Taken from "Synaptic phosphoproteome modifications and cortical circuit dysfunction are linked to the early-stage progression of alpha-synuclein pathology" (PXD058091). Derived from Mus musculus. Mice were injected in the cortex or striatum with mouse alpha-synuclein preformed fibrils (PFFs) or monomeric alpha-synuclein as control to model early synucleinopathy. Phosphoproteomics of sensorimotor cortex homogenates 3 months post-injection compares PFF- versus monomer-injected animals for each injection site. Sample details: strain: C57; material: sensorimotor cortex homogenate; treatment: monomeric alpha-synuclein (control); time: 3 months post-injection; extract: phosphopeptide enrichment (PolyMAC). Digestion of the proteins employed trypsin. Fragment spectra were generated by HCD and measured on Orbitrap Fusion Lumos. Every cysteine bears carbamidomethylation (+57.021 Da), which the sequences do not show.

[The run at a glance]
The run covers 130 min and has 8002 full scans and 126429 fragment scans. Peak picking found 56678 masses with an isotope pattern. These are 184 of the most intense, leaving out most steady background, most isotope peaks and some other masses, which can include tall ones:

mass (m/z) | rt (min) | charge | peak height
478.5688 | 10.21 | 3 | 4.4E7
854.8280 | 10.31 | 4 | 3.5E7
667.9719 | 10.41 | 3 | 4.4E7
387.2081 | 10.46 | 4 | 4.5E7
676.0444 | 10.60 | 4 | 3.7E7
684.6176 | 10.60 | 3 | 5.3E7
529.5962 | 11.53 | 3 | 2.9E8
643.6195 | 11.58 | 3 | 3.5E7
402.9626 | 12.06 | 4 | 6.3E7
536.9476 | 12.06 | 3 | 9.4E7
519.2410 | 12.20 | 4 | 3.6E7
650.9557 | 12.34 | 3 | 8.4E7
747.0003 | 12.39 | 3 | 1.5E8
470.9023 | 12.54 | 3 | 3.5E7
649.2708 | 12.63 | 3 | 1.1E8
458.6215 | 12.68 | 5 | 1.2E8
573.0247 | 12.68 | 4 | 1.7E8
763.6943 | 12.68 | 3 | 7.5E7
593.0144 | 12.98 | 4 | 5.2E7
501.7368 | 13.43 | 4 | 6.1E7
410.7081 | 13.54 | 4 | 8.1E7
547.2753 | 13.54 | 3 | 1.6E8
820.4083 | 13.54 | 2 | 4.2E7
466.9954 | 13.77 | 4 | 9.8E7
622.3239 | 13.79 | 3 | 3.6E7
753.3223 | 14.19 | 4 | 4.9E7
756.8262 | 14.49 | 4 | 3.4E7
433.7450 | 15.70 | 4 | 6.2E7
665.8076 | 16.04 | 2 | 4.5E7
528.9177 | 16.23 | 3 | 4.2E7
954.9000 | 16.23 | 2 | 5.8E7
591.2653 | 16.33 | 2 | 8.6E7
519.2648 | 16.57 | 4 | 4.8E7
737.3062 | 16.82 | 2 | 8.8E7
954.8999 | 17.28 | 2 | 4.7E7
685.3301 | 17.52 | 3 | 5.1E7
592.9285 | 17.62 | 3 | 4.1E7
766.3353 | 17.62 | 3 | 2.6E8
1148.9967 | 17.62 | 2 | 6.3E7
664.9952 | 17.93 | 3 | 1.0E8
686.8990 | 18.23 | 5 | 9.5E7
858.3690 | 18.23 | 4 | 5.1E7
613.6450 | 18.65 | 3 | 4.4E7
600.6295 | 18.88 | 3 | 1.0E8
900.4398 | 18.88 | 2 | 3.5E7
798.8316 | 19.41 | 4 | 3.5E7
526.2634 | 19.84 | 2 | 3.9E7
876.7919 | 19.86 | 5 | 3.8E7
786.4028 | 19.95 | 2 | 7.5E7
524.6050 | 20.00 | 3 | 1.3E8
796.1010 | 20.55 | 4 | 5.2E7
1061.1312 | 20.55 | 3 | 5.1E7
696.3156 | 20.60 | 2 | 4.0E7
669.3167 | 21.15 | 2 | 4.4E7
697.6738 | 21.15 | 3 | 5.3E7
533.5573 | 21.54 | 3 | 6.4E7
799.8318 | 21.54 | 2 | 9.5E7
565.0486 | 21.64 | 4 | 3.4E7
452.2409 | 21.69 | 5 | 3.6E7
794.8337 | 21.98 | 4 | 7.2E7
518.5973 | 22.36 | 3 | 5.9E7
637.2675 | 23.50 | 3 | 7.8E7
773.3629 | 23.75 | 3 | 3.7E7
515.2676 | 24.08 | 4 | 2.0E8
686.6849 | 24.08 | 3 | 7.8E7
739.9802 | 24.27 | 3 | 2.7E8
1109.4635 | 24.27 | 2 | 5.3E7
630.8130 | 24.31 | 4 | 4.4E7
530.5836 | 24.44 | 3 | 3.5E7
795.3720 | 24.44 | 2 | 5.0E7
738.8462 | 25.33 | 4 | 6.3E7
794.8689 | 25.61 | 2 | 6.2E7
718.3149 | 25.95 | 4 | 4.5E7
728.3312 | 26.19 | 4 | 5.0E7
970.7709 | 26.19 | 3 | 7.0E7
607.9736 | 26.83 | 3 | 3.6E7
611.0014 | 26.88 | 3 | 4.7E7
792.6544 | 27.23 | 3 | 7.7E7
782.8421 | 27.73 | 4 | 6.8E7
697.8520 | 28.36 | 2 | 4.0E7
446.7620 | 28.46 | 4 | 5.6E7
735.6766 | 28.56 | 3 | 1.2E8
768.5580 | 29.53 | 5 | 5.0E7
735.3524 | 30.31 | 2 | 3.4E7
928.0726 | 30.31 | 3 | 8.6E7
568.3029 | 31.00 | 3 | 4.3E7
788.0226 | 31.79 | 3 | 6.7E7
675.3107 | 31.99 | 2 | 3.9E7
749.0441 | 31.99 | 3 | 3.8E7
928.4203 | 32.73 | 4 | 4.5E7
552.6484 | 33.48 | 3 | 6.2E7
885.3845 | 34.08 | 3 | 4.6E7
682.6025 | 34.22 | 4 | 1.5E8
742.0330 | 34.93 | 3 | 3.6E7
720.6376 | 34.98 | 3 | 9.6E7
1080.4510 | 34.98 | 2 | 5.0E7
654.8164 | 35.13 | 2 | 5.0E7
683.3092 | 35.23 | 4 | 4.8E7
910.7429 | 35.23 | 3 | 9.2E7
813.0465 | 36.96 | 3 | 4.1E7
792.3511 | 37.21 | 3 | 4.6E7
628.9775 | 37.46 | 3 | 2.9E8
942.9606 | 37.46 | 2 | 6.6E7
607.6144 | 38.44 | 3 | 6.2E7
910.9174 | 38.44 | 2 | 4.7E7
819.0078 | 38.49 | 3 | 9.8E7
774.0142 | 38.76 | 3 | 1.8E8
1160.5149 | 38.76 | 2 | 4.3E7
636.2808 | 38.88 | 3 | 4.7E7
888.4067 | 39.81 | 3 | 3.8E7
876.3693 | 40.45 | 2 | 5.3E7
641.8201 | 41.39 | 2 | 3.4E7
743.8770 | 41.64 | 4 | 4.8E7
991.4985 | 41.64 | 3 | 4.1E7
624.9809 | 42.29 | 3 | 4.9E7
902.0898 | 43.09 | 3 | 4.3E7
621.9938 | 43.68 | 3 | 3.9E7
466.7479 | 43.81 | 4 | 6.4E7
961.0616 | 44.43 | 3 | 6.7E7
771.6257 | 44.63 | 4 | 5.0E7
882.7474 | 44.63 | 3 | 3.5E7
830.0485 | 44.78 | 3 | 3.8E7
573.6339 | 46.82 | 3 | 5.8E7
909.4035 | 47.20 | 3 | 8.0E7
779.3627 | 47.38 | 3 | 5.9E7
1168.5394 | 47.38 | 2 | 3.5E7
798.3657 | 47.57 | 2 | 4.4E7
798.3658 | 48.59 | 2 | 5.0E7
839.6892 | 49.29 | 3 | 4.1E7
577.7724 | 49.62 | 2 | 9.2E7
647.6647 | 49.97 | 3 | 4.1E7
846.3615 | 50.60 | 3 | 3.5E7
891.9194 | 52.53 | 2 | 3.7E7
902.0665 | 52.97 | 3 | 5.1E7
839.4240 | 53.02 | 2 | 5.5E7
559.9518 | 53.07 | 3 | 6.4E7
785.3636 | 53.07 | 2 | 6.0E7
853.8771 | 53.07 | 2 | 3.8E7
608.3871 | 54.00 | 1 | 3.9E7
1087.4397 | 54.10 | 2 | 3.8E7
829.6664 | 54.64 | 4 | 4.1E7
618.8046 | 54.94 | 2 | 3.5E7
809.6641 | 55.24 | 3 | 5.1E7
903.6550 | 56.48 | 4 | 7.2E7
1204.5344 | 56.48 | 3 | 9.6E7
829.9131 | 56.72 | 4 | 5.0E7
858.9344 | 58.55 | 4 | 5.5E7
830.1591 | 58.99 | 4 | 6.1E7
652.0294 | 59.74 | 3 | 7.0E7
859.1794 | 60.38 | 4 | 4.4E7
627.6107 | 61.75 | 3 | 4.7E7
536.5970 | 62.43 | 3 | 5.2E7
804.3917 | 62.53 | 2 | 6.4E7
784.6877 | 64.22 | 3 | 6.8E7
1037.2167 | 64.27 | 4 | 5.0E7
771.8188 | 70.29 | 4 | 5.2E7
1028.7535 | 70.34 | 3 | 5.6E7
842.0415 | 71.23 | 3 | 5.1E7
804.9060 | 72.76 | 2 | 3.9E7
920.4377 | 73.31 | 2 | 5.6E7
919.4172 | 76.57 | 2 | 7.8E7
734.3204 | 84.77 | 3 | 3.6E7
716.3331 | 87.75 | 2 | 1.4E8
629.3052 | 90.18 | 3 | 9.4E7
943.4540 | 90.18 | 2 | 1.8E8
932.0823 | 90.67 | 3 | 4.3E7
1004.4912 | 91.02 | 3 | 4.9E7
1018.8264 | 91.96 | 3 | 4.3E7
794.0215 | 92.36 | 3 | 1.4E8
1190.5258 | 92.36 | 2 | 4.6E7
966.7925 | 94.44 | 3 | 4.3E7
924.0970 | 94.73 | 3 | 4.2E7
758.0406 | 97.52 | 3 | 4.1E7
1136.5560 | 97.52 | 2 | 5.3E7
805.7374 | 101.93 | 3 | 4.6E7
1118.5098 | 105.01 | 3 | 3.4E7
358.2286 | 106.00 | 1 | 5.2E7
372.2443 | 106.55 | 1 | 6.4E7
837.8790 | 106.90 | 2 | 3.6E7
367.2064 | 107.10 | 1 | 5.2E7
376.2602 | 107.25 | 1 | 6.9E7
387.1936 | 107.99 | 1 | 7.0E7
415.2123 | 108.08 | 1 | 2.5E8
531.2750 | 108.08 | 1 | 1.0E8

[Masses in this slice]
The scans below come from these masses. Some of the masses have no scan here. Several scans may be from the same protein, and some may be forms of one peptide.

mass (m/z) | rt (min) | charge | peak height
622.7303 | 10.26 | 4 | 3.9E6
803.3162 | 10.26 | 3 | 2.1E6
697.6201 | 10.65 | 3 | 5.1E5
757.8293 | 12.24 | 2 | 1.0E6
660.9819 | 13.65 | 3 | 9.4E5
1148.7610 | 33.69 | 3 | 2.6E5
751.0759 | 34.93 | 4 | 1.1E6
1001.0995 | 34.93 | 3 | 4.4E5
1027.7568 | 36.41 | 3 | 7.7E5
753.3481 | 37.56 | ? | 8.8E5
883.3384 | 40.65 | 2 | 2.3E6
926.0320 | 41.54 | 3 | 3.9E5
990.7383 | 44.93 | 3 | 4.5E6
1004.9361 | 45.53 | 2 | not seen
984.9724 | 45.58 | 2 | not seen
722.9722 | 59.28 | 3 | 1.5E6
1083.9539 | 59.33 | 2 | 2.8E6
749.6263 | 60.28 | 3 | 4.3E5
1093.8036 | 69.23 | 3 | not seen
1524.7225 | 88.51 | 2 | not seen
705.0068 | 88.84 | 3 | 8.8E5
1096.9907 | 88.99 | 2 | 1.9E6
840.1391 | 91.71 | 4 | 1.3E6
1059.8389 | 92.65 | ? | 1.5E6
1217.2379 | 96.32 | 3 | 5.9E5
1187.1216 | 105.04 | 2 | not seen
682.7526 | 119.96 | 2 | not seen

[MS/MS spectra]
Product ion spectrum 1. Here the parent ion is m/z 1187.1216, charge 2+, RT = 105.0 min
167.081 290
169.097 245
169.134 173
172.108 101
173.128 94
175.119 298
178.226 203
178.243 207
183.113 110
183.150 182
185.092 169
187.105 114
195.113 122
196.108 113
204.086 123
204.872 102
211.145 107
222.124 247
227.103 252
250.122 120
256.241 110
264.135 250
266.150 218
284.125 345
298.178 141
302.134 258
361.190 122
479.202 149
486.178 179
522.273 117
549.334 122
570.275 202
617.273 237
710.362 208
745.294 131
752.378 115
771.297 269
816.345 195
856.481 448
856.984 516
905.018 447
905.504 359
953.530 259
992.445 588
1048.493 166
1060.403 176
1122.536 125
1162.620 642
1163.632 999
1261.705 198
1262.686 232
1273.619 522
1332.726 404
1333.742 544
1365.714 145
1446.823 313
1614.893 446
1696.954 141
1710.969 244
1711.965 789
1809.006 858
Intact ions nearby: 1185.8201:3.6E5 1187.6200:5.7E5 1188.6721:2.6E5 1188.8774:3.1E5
Peptide: LSTS(ph)PPPPAIAVPLLEMGFSLR - 55% / LS(ph)TSPPPPAIAVPLLEMGFSLR - 25% / LST(ph)SPPPPAIAVPLLEMGFSLR - 10%
The fragments leave the site open.
Peaks accounted for (best match): a2 = 173.128 | y1 = 175.119 | b2-H2O = 183.113 | y6 = 710.362 | y10 = 1162.620 | y11 = 1261.705 | y12 = 1332.726 | b17-H3PO4 = 1696.954 | y16 = 1710.969

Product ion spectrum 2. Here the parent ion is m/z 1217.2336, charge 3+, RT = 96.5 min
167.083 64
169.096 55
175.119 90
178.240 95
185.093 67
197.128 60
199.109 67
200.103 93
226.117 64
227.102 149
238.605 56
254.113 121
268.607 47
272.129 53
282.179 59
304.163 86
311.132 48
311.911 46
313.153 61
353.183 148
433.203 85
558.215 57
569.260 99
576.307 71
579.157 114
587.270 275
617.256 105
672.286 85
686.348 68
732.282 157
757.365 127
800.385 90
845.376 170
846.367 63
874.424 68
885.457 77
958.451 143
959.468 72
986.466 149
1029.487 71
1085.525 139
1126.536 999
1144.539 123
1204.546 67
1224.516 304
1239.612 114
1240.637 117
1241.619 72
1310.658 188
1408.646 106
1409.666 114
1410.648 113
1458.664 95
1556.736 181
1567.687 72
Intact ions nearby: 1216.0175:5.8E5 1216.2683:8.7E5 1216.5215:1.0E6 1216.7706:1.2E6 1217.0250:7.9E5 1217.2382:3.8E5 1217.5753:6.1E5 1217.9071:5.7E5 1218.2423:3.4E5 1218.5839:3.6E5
Peptide: AQEDDLKWVEENVPSSVTDVALPALLDS(ph)DEER - 99%
Peaks accounted for: internal-PS-H2O = 167.083 | internal-PA = 169.096 | y1 = 175.119 | internal-PS = 185.093 | internal-VP = 197.128 | b2 = 200.103 | y2 = 304.163 | b3-H2O = 311.132 | y3 = 433.203 | internal-PSSVTD = 587.270 | y5-H3PO4 = 617.256 | b6 = 672.286 | y6-H3PO4 = 732.282 | b7 = 800.385 | y7-H3PO4 = 845.376 | y8-H3PO4 = 958.451 | b8 = 986.466 | y9-H3PO4 = 1029.487 | b9 = 1085.525 | y10-H3PO4 = 1126.536 | y10 = 1224.516 | y11-H3PO4 = 1239.612 | y12-H3PO4 = 1310.658 | y12 = 1408.646 | b13 = 1556.736

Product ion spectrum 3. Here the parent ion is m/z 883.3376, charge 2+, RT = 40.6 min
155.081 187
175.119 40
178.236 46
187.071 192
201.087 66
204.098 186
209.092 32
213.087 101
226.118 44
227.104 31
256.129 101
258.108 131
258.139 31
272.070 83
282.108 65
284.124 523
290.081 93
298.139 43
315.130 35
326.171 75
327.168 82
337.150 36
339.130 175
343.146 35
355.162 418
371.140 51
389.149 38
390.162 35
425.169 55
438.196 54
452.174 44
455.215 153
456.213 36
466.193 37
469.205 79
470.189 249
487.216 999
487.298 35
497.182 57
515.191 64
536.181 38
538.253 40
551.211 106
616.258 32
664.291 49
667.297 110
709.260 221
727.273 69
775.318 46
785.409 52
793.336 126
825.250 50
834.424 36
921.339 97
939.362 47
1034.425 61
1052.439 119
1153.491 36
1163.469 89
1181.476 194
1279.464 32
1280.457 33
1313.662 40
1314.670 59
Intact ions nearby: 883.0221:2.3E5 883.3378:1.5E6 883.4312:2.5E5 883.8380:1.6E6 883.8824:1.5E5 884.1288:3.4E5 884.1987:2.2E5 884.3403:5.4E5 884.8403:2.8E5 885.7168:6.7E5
Peptide: ECVGS(ph)PDPDLEPGEAN - 99%
Peaks accounted for: internal-PG = 155.081 | y2-NH3 = 187.071 | internal-EA = 201.087 | y2 = 204.098 | internal-EP-H2O = 209.092 | internal-PD = 213.087 | internal-EP = 227.104 | internal-GEA = 258.108 | b2-H2O = 272.070 | internal-EPG = 284.124 | b2 = 290.081 | y3-H2O = 315.130 | internal-PDL = 326.171 | internal-PGEA = 355.162 | b3-H2O = 371.140 | b3 = 389.149 | y4 = 390.162 | internal-PDPD = 425.169 | internal-PDLE = 455.215 | y5-H2O = 469.205 | y5-NH3 = 470.189 | y5 = 487.216 | b5-H3PO4 = 515.191 | internal-PDPDL = 538.253 | y6 = 616.258 | internal-PDPDLE = 667.297 | b7-H3PO4 = 727.273 | b7 = 825.250 | b10-H3PO4 = 1052.439 | b11-H3PO4 = 1181.476 | b11 = 1279.464 | b11 isotope = 1280.457

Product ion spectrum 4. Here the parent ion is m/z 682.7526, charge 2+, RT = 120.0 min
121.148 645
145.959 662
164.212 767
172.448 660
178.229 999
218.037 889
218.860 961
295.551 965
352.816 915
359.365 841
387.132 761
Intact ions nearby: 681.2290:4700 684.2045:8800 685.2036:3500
Peptide: no confident match

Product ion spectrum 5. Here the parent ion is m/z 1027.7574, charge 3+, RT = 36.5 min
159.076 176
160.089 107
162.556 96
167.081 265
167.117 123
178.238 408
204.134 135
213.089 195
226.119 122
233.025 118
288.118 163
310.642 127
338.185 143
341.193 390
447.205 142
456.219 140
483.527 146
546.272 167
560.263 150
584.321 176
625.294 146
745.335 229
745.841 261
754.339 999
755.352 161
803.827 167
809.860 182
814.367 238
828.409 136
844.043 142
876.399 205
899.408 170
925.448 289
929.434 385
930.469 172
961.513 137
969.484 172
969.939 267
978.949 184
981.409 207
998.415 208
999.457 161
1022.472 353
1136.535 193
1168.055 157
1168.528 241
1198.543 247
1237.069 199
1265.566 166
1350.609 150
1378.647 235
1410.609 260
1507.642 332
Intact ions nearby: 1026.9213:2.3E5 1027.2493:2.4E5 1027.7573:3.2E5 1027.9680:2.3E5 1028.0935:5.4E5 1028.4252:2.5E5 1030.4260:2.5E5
Peptide: TGEPS(ph)PPHDVLHEPPDTVS(ph)DDDKDHGK - 90% / TGEPS(ph)PPHDVLHEPPDT(ph)VSDDDKDHGK - 10%
The fragments leave the site open.
Peaks accounted for (best match): b2 = 159.076 | y2 = 204.134 | b3 = 288.118 | y3 = 341.193 | y4 = 456.219 | y14-H3PO4++ = 754.339 | y7 = 814.367 | y9-H3PO4 = 998.415 | b10-H3PO4 = 999.457 | y11-H3PO4 = 1198.543 | b13-H3PO4 = 1378.647 | y13-H3PO4 = 1410.609

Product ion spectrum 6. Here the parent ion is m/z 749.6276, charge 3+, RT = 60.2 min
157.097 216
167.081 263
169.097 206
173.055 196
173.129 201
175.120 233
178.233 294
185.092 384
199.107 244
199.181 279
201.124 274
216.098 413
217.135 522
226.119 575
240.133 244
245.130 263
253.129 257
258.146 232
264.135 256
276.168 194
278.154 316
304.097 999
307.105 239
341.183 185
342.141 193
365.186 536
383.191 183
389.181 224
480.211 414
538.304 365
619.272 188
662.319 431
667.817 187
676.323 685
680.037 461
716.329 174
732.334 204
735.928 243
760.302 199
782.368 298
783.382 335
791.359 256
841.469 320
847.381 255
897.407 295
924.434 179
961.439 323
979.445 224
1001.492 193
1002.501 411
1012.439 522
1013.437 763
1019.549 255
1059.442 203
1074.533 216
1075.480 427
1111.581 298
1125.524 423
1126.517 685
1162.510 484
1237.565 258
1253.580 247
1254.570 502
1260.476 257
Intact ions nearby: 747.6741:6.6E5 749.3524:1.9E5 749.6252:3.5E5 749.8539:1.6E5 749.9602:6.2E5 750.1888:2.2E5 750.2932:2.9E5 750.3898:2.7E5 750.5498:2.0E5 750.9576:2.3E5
Peptide: GDMISQSGLS(ph)NSTES(ph)LDSMK - 45% / GDMIS(ph)QSGLSNSTES(ph)LDSMK - 15% / GDMISQS(ph)GLSNSTES(ph)LDSMK - 15% / GDMISQSGLSNS(ph)TES(ph)LDSMK - 10% / another sequence or form - 15%
The fragments leave the site open.
Peaks accounted for (best match): b2 = 173.055 | y2 = 278.154 | b3 = 304.097 | y3 = 365.186 | y4 = 480.211 | y6-H3PO4 = 662.319 | y6 = 760.302 | y7-H3PO4 = 791.359 | y9-H3PO4 = 979.445 | y11-H3PO4 = 1260.476
Probable co-eluting peptide: FPQLDDTSFANSR (2+), giving y1 = 175.120 | b2 = 245.130 | b6 = 716.329 | y8 = 897.407 | y9 = 1012.439 | y10 = 1125.524 | y11 = 1253.580

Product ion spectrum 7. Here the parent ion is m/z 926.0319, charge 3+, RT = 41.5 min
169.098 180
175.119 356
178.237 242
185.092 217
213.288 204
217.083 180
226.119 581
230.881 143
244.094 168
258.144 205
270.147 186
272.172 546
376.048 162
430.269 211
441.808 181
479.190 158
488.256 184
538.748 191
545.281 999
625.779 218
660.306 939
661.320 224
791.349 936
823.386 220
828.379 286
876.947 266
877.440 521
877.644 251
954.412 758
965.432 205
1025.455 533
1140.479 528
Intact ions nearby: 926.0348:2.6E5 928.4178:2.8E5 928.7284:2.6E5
Peptide: LSS(ph)AVEAQSSTES(ph)AQDAYMDGQGQR - 15% / LSSAVEAQS(ph)STES(ph)AQDAYMDGQGQR - 10% / LSSAVEAQSS(ph)TES(ph)AQDAYMDGQGQR - 10% / LSS(ph)AVEAQS(ph)STESAQDAYMDGQGQR - 5% / another sequence or form - 60%
The fragments leave the site open.
Peaks accounted for (best match): y1 = 175.119 | internal-QD = 244.094 | b3-H3PO4 = 270.147 | y4 = 488.256 | y5 = 545.281 | y6 = 660.306 | y7 = 791.349 | y8 = 954.412 | y9 = 1025.455 | y10 = 1140.479

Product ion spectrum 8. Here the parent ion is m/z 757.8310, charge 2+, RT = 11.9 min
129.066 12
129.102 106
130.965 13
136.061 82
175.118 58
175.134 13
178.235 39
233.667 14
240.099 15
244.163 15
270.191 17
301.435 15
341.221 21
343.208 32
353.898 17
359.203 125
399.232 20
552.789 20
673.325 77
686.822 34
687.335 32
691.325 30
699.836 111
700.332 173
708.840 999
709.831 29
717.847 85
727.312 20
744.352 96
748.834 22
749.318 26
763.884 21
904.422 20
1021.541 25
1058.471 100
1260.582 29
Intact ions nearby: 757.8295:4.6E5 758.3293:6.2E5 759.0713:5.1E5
Peptide: RLETEDTSGS(ph)PSR - 75% / RLETEDTS(ph)GSPSR - 10% / RLETEDT(ph)SGSPSR - 10%
The fragments leave the site open.
Peaks accounted for (best match): y1 = 175.118 | b2 = 270.191 | y3 = 359.203 | b3 = 399.232 | y7-H3PO4 = 673.325 | p-H3PO4++ = 708.840 | b6-NH3 = 727.312 | b6 = 744.352 | p-NH3++ = 749.318 | b10-H3PO4 = 1058.471 | y12-H3PO4 = 1260.582

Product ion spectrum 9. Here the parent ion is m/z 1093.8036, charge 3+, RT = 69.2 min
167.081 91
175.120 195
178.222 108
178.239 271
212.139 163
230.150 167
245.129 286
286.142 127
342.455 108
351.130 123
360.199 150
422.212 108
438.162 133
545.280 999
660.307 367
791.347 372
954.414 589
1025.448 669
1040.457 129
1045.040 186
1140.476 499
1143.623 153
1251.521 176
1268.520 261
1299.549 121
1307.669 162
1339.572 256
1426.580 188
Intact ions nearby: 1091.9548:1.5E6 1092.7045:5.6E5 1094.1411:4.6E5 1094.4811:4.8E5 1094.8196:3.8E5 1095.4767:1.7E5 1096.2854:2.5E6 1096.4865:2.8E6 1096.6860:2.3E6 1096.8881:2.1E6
Peptide: no confident match

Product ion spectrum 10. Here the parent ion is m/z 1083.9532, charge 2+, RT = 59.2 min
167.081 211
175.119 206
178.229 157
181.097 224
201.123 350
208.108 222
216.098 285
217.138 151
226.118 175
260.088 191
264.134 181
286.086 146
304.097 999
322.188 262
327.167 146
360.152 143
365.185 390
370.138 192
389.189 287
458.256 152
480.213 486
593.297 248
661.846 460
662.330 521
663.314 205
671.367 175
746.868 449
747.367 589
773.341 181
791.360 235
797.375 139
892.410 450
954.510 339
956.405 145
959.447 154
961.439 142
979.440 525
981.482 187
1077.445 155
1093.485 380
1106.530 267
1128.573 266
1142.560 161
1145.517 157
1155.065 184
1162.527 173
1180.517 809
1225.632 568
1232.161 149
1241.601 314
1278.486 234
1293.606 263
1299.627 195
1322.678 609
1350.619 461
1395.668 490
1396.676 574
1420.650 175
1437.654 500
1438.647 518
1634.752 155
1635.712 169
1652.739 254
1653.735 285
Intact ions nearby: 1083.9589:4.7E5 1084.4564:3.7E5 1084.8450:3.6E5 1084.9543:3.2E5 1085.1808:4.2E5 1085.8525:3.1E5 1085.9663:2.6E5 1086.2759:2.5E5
Peptide: GDMISQSGLSNSTES(ph)LDSMK - 95%
Peaks accounted for: b3-H2O = 286.086 | b3 = 304.097 | internal-SQSG = 360.152 | y3 = 365.185 | y4 = 480.213 | y5 = 593.297 | y7-H3PO4 = 791.360 | y8-H3PO4 = 892.410 | y9-H3PO4 = 979.440 | y10-H3PO4 = 1093.485 | y11-H3PO4 = 1180.517 | y11 = 1278.486 | y12-H3PO4 = 1293.606 | y13-H3PO4 = 1350.619 | y14-H3PO4 = 1437.654 | y14-H3PO4 isotope = 1438.647 | y16-H3PO4 = 1652.739 | y16-H3PO4 isotope = 1653.735

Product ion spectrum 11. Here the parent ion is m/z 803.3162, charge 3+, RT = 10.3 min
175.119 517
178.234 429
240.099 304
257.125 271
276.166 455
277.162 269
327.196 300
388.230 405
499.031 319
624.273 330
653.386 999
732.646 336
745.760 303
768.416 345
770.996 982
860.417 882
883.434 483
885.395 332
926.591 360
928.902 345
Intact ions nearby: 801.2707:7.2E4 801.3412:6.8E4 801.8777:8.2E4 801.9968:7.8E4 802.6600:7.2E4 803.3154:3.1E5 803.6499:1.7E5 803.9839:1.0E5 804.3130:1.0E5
Peptide: DDSHS(ph)AEDSEDEKDDHKNVR - 40% / DDSHSAEDS(ph)EDEKDDHKNVR - 25% / DDS(ph)HSAEDSEDEKDDHKNVR - 25%
The fragments leave the site open.
Peaks accounted for (best match): y1 = 175.119 | y5++ = 327.196 | y3 = 388.230 | y5 = 653.386 | y6 = 768.416 | y7 = 883.434

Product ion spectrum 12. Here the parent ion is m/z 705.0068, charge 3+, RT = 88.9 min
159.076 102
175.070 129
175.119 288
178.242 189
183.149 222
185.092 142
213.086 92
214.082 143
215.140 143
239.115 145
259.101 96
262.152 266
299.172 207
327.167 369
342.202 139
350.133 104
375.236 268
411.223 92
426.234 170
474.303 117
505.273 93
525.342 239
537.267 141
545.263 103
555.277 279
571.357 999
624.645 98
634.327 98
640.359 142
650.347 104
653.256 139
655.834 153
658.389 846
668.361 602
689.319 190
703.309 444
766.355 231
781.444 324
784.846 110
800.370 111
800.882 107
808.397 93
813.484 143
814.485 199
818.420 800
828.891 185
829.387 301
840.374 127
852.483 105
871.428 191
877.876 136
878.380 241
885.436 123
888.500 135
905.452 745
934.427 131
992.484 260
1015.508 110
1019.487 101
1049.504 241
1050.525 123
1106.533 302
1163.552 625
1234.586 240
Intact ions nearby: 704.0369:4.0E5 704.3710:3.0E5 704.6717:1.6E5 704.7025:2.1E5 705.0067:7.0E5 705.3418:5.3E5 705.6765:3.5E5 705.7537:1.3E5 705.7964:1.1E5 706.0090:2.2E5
Peptide: SGS(ph)IVELLAGGGSSCSPVLSR - 60% / S(ph)GSIVELLAGGGSSCSPVLSR - 40%
The fragments leave the site open.
Peaks accounted for (best match): internal-SS = 175.070 | y1 = 175.119 | internal-SP = 185.092 | b3-H3PO4 = 214.082 | y2 = 262.152 | internal-LAGG = 299.172 | b4-H3PO4 = 327.167 | internal-IVE = 342.202 | y3 = 375.236 | b5-H3PO4 = 426.234 | y4 = 474.303 | b6-H3PO4 = 555.277 | y5 = 571.357 | b6 = 653.256 | y6 = 658.389 | b7-H3PO4 = 668.361 | b8-H3PO4 = 781.444 | y7 = 818.420 | b9-H3PO4 = 852.483 | y8 = 905.452 | y9 = 992.484 | y10 = 1049.504 | y11 = 1106.533 | y12 = 1163.552 | y13 = 1234.586

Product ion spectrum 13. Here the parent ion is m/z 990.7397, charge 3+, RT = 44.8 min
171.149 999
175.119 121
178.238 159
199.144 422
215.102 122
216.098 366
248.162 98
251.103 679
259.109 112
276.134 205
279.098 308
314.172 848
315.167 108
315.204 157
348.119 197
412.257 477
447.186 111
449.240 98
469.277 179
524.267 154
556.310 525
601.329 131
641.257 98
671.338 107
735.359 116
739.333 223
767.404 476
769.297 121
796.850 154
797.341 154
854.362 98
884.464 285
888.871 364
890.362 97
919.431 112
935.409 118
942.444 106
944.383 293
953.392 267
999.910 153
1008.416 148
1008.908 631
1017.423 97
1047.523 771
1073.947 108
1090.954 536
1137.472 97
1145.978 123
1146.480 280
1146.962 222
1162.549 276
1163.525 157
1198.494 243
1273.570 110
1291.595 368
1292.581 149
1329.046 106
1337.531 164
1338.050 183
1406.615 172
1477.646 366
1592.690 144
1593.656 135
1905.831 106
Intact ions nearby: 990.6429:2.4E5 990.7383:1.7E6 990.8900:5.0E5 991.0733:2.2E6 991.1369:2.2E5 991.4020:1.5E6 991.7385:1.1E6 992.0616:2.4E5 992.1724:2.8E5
Peptide: VVDYSQFQES(ph)DDADEDYGRDSGPPAK - 99%
Peaks accounted for: a2 = 171.149 | b2 = 199.144 | internal-VD = 215.102 | internal-SQ = 216.098 | internal-YS = 251.103 | internal-QF = 276.134 | internal-DY = 279.098 | b3 = 314.172 | y3 = 315.204 | y4 = 412.257 | y5 = 469.277 | y10++ = 524.267 | y6 = 556.310 | y7 = 671.338 | y14++ = 739.333 | y15++ = 796.850 | y16++ = 854.362 | y9 = 884.464 | y17-H3PO4++ = 888.871 | y18-H3PO4++ = 953.392 | y19-H3PO4++ = 1017.423 | y10 = 1047.523 | y20-H3PO4++ = 1090.954 | y11 = 1162.549 | y22-H3PO4++ = 1198.494 | y12-H2O = 1273.570 | y12 = 1291.595 | y13 = 1406.615 | y14 = 1477.646 | y15 = 1592.690

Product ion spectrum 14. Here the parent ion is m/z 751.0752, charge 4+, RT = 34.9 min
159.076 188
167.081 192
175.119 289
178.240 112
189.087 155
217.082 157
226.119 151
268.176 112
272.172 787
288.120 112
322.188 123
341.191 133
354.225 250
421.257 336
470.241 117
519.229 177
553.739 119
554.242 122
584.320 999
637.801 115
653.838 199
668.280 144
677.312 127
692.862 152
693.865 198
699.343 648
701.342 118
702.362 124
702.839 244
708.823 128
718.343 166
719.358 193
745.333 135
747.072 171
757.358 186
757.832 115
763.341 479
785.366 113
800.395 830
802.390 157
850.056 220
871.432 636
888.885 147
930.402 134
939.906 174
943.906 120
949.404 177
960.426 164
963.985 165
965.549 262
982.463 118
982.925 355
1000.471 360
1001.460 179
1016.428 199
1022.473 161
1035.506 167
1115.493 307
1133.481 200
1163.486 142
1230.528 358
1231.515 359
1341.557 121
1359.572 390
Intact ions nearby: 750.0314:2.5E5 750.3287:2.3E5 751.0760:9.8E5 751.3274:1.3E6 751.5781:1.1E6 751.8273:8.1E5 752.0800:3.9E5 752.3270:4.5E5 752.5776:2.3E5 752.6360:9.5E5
Against scan 5, the neutral mass is about 79.98 Da lighter. The peaks in common include scan 5's b2, b3 and y3.
Peptide: TGEPS(ph)PPHDVLHEPPDTVSDDDKDHGK - 90%
Peaks accounted for: b2 = 159.076 | b3 = 288.120 | y3 = 341.191 | y5 = 584.320 | y6 = 699.343 | y14++ = 763.341 | b8-H3PO4 = 785.366 | b17++ = 943.906 | y9 = 1016.428 | y10 = 1115.493

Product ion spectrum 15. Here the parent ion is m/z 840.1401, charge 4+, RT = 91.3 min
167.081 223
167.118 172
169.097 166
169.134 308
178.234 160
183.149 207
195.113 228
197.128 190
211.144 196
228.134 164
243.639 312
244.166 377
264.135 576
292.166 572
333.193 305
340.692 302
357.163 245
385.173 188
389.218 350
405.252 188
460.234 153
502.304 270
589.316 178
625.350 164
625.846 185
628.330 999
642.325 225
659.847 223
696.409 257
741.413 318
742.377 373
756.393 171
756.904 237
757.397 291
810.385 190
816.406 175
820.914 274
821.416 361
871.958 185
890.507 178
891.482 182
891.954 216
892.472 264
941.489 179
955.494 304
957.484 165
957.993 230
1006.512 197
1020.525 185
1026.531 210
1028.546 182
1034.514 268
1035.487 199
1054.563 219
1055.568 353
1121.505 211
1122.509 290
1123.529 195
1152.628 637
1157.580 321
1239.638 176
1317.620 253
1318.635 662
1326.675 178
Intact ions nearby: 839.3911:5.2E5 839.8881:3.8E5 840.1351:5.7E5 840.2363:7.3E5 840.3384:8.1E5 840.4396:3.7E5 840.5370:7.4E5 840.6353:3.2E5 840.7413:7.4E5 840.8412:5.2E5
Peptide: no peptide assigned

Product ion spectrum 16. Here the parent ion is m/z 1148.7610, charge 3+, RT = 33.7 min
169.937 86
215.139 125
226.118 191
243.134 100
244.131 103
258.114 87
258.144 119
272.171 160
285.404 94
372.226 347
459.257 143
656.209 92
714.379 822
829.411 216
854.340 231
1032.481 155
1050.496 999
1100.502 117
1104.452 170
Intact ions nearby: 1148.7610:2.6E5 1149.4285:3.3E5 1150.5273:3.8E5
Peptide: ELVGDTGS(ph)QEGDNEQPS(ph)GS(ph)ETEEDPSASPQK - 10% / ELVGDTGS(ph)QEGDNEQPS(ph)GSET(ph)EEDPSASPQK - 10% / ELVGDTGS(ph)QEGDNEQPSGS(ph)ET(ph)EEDPSASPQK - 10% / ELVGDT(ph)GSQEGDNEQPS(ph)GS(ph)ETEEDPSASPQK - 5% / another sequence or form - 65%
The fragments leave the site open.
Peaks accounted for (best match): a2 = 215.139 | internal-QP = 226.118 | b2 = 243.134 | y2-NH3 = 258.144 | y3 = 372.226 | y4 = 459.257 | y7 = 714.379 | y8 = 829.411 | y16-H3PO4++ = 854.340

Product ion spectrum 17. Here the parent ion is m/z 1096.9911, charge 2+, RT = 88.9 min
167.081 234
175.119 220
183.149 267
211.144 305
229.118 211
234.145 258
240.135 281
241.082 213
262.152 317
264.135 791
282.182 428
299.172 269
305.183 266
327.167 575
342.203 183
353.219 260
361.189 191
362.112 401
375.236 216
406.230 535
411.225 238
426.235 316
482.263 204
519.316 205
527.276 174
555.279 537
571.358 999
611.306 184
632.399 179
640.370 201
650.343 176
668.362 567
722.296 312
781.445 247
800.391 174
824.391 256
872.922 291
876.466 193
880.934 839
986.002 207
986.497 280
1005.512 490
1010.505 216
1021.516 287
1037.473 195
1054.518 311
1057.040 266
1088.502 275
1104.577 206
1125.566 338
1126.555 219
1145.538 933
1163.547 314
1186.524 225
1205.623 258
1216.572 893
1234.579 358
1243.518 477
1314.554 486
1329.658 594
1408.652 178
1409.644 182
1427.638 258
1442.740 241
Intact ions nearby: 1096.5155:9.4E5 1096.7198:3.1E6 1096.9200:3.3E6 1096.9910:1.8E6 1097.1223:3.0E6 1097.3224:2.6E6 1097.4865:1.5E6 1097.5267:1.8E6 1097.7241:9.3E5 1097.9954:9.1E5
Peptide: S(ph)GSIVELLAGGGSSCS(ph)PVLSR - 45% / SGS(ph)IVELLAGGGSSCS(ph)PVLSR - 40% / another sequence or form - 15%
The fragments leave the site open.
Peaks accounted for (best match): y1 = 175.119 | y2 = 262.152 | internal-LAGG = 299.172 | b4-H3PO4 = 327.167 | internal-IVE = 342.203 | y3 = 375.236 | b5-H3PO4 = 426.235 | b6-H3PO4 = 555.279 | y5 = 571.358 | b7-H3PO4 = 668.362 | b8-H3PO4 = 781.445 | y12-H3PO4 = 1145.538 | y13-H3PO4 = 1216.572 | y12 = 1243.518 | y13 = 1314.554 | y14-H3PO4 = 1329.658 | y14 = 1427.638 | y15-H3PO4 = 1442.740

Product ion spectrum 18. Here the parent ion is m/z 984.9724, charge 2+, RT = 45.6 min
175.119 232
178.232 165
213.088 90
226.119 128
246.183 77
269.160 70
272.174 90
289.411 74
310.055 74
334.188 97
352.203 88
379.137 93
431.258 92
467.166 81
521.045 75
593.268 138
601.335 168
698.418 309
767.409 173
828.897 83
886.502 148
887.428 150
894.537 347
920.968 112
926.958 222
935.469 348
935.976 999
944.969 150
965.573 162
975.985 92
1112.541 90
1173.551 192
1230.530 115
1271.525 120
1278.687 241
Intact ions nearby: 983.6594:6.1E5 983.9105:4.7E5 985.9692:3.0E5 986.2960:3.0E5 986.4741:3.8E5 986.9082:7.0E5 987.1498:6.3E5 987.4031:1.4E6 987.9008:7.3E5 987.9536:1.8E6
Peptide: LTHGDS(ph)PSEAPVGPLGQVK - 85% / another sequence or form - 15%
Peaks accounted for: y2 = 246.183 | b3-H2O = 334.188 | b3 = 352.203 | y4 = 431.258 | b6-H3PO4 = 593.268 | y7 = 698.418 | y9 = 894.537 | p-H3PO4++ = 935.976 | y10 = 965.573 | b12-H3PO4 = 1173.551 | b12 = 1271.525 | y13 = 1278.687

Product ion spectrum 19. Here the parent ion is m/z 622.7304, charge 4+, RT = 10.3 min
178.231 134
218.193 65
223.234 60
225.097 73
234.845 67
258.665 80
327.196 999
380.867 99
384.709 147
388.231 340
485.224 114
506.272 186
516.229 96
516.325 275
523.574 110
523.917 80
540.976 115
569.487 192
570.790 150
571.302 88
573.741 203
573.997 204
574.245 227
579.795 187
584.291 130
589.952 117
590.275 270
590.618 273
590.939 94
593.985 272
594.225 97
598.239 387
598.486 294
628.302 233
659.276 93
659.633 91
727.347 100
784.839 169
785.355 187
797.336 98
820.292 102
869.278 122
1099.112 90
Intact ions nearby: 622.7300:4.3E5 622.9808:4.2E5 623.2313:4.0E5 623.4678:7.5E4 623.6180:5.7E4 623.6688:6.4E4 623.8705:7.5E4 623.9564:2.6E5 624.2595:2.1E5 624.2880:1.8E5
Peptide: DDSHS(ph)AEDS(ph)EDEKDDHKNVR - 45% / DDS(ph)HSAEDS(ph)EDEKDDHKNVR - 40% / DDS(ph)HS(ph)AEDSEDEKDDHKNVR - 5%
The fragments leave the site open.
Peaks accounted for (best match): internal-SH = 225.097 | y4++ = 258.665 | y5++ = 327.196 | y9+++ = 380.867 | y6++ = 384.709 | y3 = 388.231 | y8++ = 506.272 | y4 = 516.325 | y9++ = 570.790 | p-H3PO4++++ = 598.239 | p-H3PO4++++ isotope = 598.486 | y10++ = 628.302 | y12-H3PO4++ = 727.347 | y13-H3PO4++ = 784.839 | b15-H3PO4++ = 869.278

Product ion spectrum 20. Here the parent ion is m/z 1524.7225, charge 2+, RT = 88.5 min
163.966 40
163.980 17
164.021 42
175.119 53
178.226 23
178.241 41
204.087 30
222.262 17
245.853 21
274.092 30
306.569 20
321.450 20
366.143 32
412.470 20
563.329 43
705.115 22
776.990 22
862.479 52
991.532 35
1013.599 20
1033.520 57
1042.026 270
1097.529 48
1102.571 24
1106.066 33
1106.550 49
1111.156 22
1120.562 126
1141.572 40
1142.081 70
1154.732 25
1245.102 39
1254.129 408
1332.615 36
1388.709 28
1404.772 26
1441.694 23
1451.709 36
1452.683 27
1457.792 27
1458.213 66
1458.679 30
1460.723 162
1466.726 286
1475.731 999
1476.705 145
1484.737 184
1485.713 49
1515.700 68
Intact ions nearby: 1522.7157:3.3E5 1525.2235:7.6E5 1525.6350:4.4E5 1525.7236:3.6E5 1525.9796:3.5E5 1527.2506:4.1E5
Peptide: SLSSS(ph)PQAQPPRPAELSDEEVAELFQR - 60% / S(ph)LSSSPQAQPPRPAELSDEEVAELFQR - 20% / SLS(ph)SSPQAQPPRPAELSDEEVAELFQR - 5% / another sequence or form - 15%
The fragments leave the site open.
Peaks accounted for (best match): y1 = 175.119 | y4 = 563.329 | y7 = 862.479 | y18-NH3++ = 1033.520 | y18++ = 1042.026 | y9 = 1120.562 | y20++ = 1141.572 | y20++ isotope = 1142.081 | y22++ = 1254.129 | p-H3PO4++ = 1475.731

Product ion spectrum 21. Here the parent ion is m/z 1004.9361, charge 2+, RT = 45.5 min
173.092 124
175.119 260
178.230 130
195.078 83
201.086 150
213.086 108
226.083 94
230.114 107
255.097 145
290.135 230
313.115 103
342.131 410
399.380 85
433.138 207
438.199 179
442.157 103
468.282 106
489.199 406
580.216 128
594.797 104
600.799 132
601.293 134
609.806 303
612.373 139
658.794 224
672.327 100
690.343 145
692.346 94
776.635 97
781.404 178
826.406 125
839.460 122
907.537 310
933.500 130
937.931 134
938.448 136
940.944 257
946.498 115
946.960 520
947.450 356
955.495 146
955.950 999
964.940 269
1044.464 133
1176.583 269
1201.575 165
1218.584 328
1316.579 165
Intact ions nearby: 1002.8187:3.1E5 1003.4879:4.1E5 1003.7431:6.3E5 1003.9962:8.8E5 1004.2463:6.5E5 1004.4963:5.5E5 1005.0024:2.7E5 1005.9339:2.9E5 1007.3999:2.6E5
Peptide: (ac)-TECFLPPSSS(ph)PSEHRR - 55% / (ac)-TECFLPPS(ph)SSPSEHRR - 20% / (ac)-TECFLPPSS(ph)SPSEHRR - 5% / another sequence or form - 20%
The fragments leave the site open.
Peaks accounted for (best match): y1 = 175.119 | b2-H2O = 255.097 | b3 = 433.138 | y3 = 468.282 | b4 = 580.216 | y11-H3PO4++ = 609.806 | y11++ = 658.794 | y6 = 781.404 | p-H3PO4++ = 955.950 | y11-H3PO4 = 1218.584 | y11 = 1316.579

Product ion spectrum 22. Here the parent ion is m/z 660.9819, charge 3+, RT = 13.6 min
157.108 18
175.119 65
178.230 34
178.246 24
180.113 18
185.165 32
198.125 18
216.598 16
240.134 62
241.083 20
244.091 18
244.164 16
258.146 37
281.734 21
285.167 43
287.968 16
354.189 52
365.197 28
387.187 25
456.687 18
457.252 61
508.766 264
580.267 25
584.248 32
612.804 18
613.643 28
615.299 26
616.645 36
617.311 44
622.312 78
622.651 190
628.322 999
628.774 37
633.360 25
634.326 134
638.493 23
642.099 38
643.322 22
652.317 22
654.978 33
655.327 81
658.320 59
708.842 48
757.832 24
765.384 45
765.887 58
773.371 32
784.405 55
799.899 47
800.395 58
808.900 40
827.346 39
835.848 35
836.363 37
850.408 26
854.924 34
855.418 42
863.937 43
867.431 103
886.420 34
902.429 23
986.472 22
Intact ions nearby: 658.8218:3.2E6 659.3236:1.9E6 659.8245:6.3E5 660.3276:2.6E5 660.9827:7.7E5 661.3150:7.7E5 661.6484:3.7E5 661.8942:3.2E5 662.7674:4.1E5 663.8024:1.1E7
Peptide: RQS(ph)LTSPDSQSTRPANR - 99%
Peaks accounted for: y1-H2O = 157.108 | y1 = 175.119 | b2 = 285.167 | b3-H3PO4 = 354.189 | y4 = 457.252 | y9++ = 508.766 | p-H3PO4+++ = 628.322 | p-H2O+++ = 654.978 | y12++ = 658.320 | y13++ = 708.842 | y14++ = 765.384 | y14++ isotope = 765.887 | y7-NH3 = 784.405 | y15-H3PO4++ = 799.899 | y15-H3PO4++ isotope = 800.395 | b16-H3PO4++ = 854.924 | b16-H3PO4++ isotope = 855.418 | b8-H3PO4 = 867.431

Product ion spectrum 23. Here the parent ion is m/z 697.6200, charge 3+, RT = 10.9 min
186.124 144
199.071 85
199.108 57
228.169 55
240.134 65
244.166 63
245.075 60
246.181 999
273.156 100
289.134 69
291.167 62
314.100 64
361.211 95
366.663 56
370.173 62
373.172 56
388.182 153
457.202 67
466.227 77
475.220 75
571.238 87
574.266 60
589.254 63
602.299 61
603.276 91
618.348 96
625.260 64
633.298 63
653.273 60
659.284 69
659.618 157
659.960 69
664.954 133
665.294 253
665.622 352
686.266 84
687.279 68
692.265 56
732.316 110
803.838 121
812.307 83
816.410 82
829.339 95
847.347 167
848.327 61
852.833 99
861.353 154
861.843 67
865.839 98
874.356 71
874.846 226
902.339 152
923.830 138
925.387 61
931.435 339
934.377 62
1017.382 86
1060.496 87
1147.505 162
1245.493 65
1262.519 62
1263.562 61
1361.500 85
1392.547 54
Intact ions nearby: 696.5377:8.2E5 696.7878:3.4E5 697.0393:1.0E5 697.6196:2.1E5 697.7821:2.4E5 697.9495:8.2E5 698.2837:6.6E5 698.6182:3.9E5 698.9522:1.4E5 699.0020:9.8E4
Peptide: SGKNSQEDSEDS(ph)EEKDVK - 98%
Peaks accounted for: internal-GK = 186.124 | y2 = 246.181 | b3 = 273.156 | y3 = 361.211 | b4-NH3 = 370.173 | internal-EKD = 373.172 | b5-NH3 = 457.202 | y8-H3PO4++ = 466.227 | y10-H3PO4++ = 574.266 | b6 = 602.299 | y5 = 618.348 | p-H3PO4+++ = 664.954 | p-H3PO4+++ isotope = 665.294 | y14-H3PO4++ = 803.838 | y7-H3PO4 = 816.410 | b8-NH3 = 829.339 | y14++ = 852.833 | b15++ = 865.839 | b16-H3PO4++ = 874.356 | y8-H3PO4 = 931.435 | y9-H3PO4 = 1060.496 | y10-H3PO4 = 1147.505 | y10 = 1245.493

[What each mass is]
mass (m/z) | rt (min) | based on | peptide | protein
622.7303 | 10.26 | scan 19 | DDSHS(ph)AEDS(ph)EDEKDDHKNVR (site uncertain) | Nucks1
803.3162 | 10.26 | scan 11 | DDSHS(ph)AEDSEDEKDDHKNVR (site uncertain) | Nucks1
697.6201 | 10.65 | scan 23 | SGKNSQEDSEDS(ph)EEKDVK | Nucks1
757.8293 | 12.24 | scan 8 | RLETEDTSGS(ph)PSR (site uncertain) | Lmnb2
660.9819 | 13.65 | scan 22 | RQS(ph)LTSPDSQSTRPANR | Herc1
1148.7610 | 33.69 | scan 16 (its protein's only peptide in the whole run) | ELVGDTGS(ph)QEGDNEQPS(ph)GS(ph)ETEEDPSASPQK (only a guess) | Smim13, if the peptide is right (rests on one peptide)
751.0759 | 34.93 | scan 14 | TGEPS(ph)PPHDVLHEPPDTVSDDDKDHGK | Ralbp1
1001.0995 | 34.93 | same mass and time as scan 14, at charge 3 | TGEPS(ph)PPHDVLHEPPDTVSDDDKDHGK | Ralbp1
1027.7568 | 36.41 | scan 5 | TGEPS(ph)PPHDVLHEPPDTVS(ph)DDDKDHGK (site uncertain) | Ralbp1
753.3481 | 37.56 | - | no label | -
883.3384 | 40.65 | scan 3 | ECVGS(ph)PDPDLEPGEAN | Gripap1
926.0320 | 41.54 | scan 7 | LSS(ph)AVEAQSSTES(ph)AQDAYMDGQGQR (only a guess) | a variant or close relative of Dlgap1, if the peptide is right
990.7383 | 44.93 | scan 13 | VVDYSQFQES(ph)DDADEDYGRDSGPPAK | Nucks1
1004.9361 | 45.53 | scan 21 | (ac)-TECFLPPSSS(ph)PSEHRR (site uncertain) | Ralbp1
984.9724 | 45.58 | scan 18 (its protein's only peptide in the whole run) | LTHGDS(ph)PSEAPVGPLGQVK | Esyt1 (rests on one peptide)
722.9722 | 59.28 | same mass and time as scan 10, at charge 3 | GDMISQSGLSNSTES(ph)LDSMK | Dlgap1
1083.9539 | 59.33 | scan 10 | GDMISQSGLSNSTES(ph)LDSMK | Dlgap1
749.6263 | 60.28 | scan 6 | GDMISQSGLS(ph)NSTES(ph)LDSMK (site uncertain) | Dlgap1
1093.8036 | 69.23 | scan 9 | no label | -
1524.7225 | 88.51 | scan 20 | SLSSS(ph)PQAQPPRPAELSDEEVAELFQR (site uncertain) | Gripap1
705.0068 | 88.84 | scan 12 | SGS(ph)IVELLAGGGSSCSPVLSR (site uncertain) | Htt
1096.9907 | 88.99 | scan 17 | S(ph)GSIVELLAGGGSSCS(ph)PVLSR (site uncertain) | Htt
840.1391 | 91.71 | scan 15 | no label | -
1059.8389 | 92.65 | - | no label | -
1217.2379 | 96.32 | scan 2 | AQEDDLKWVEENVPSSVTDVALPALLDS(ph)DEER | Tmem87a
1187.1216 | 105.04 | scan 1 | LSTS(ph)PPPPAIAVPLLEMGFSLR (site uncertain) | Herc1
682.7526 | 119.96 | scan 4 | no label | -

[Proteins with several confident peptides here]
- Scans 1 and 22: 2 peptides of HECT-type E3 ubiquitin transferase (Herc1, E9PZP8). These scans cover residues 2716-2732 and 2742-2763 of its 4859 residues.
- Scans 3 and 20: 2 peptides of GRIP1-associated protein 1 (Gripap1, Q8VD04). These scans cover residues 653-679 and 791-806 of its 806 residues.
- Scans 5, 14 and 21: 2 peptides of RalA-binding protein 1 (Ralbp1, Q62172). These scans cover residues 2-17 and 44-70 of its 648 residues.
- Scans 11, 13, 19 and 23: 3 peptides of Nuclear ubiquitous casein and cyclin-dependent kinase substrate 1 (Nucks1, Q80XU3). These scans cover residues 10-35, 50-67 and 71-90 of its 234 residues.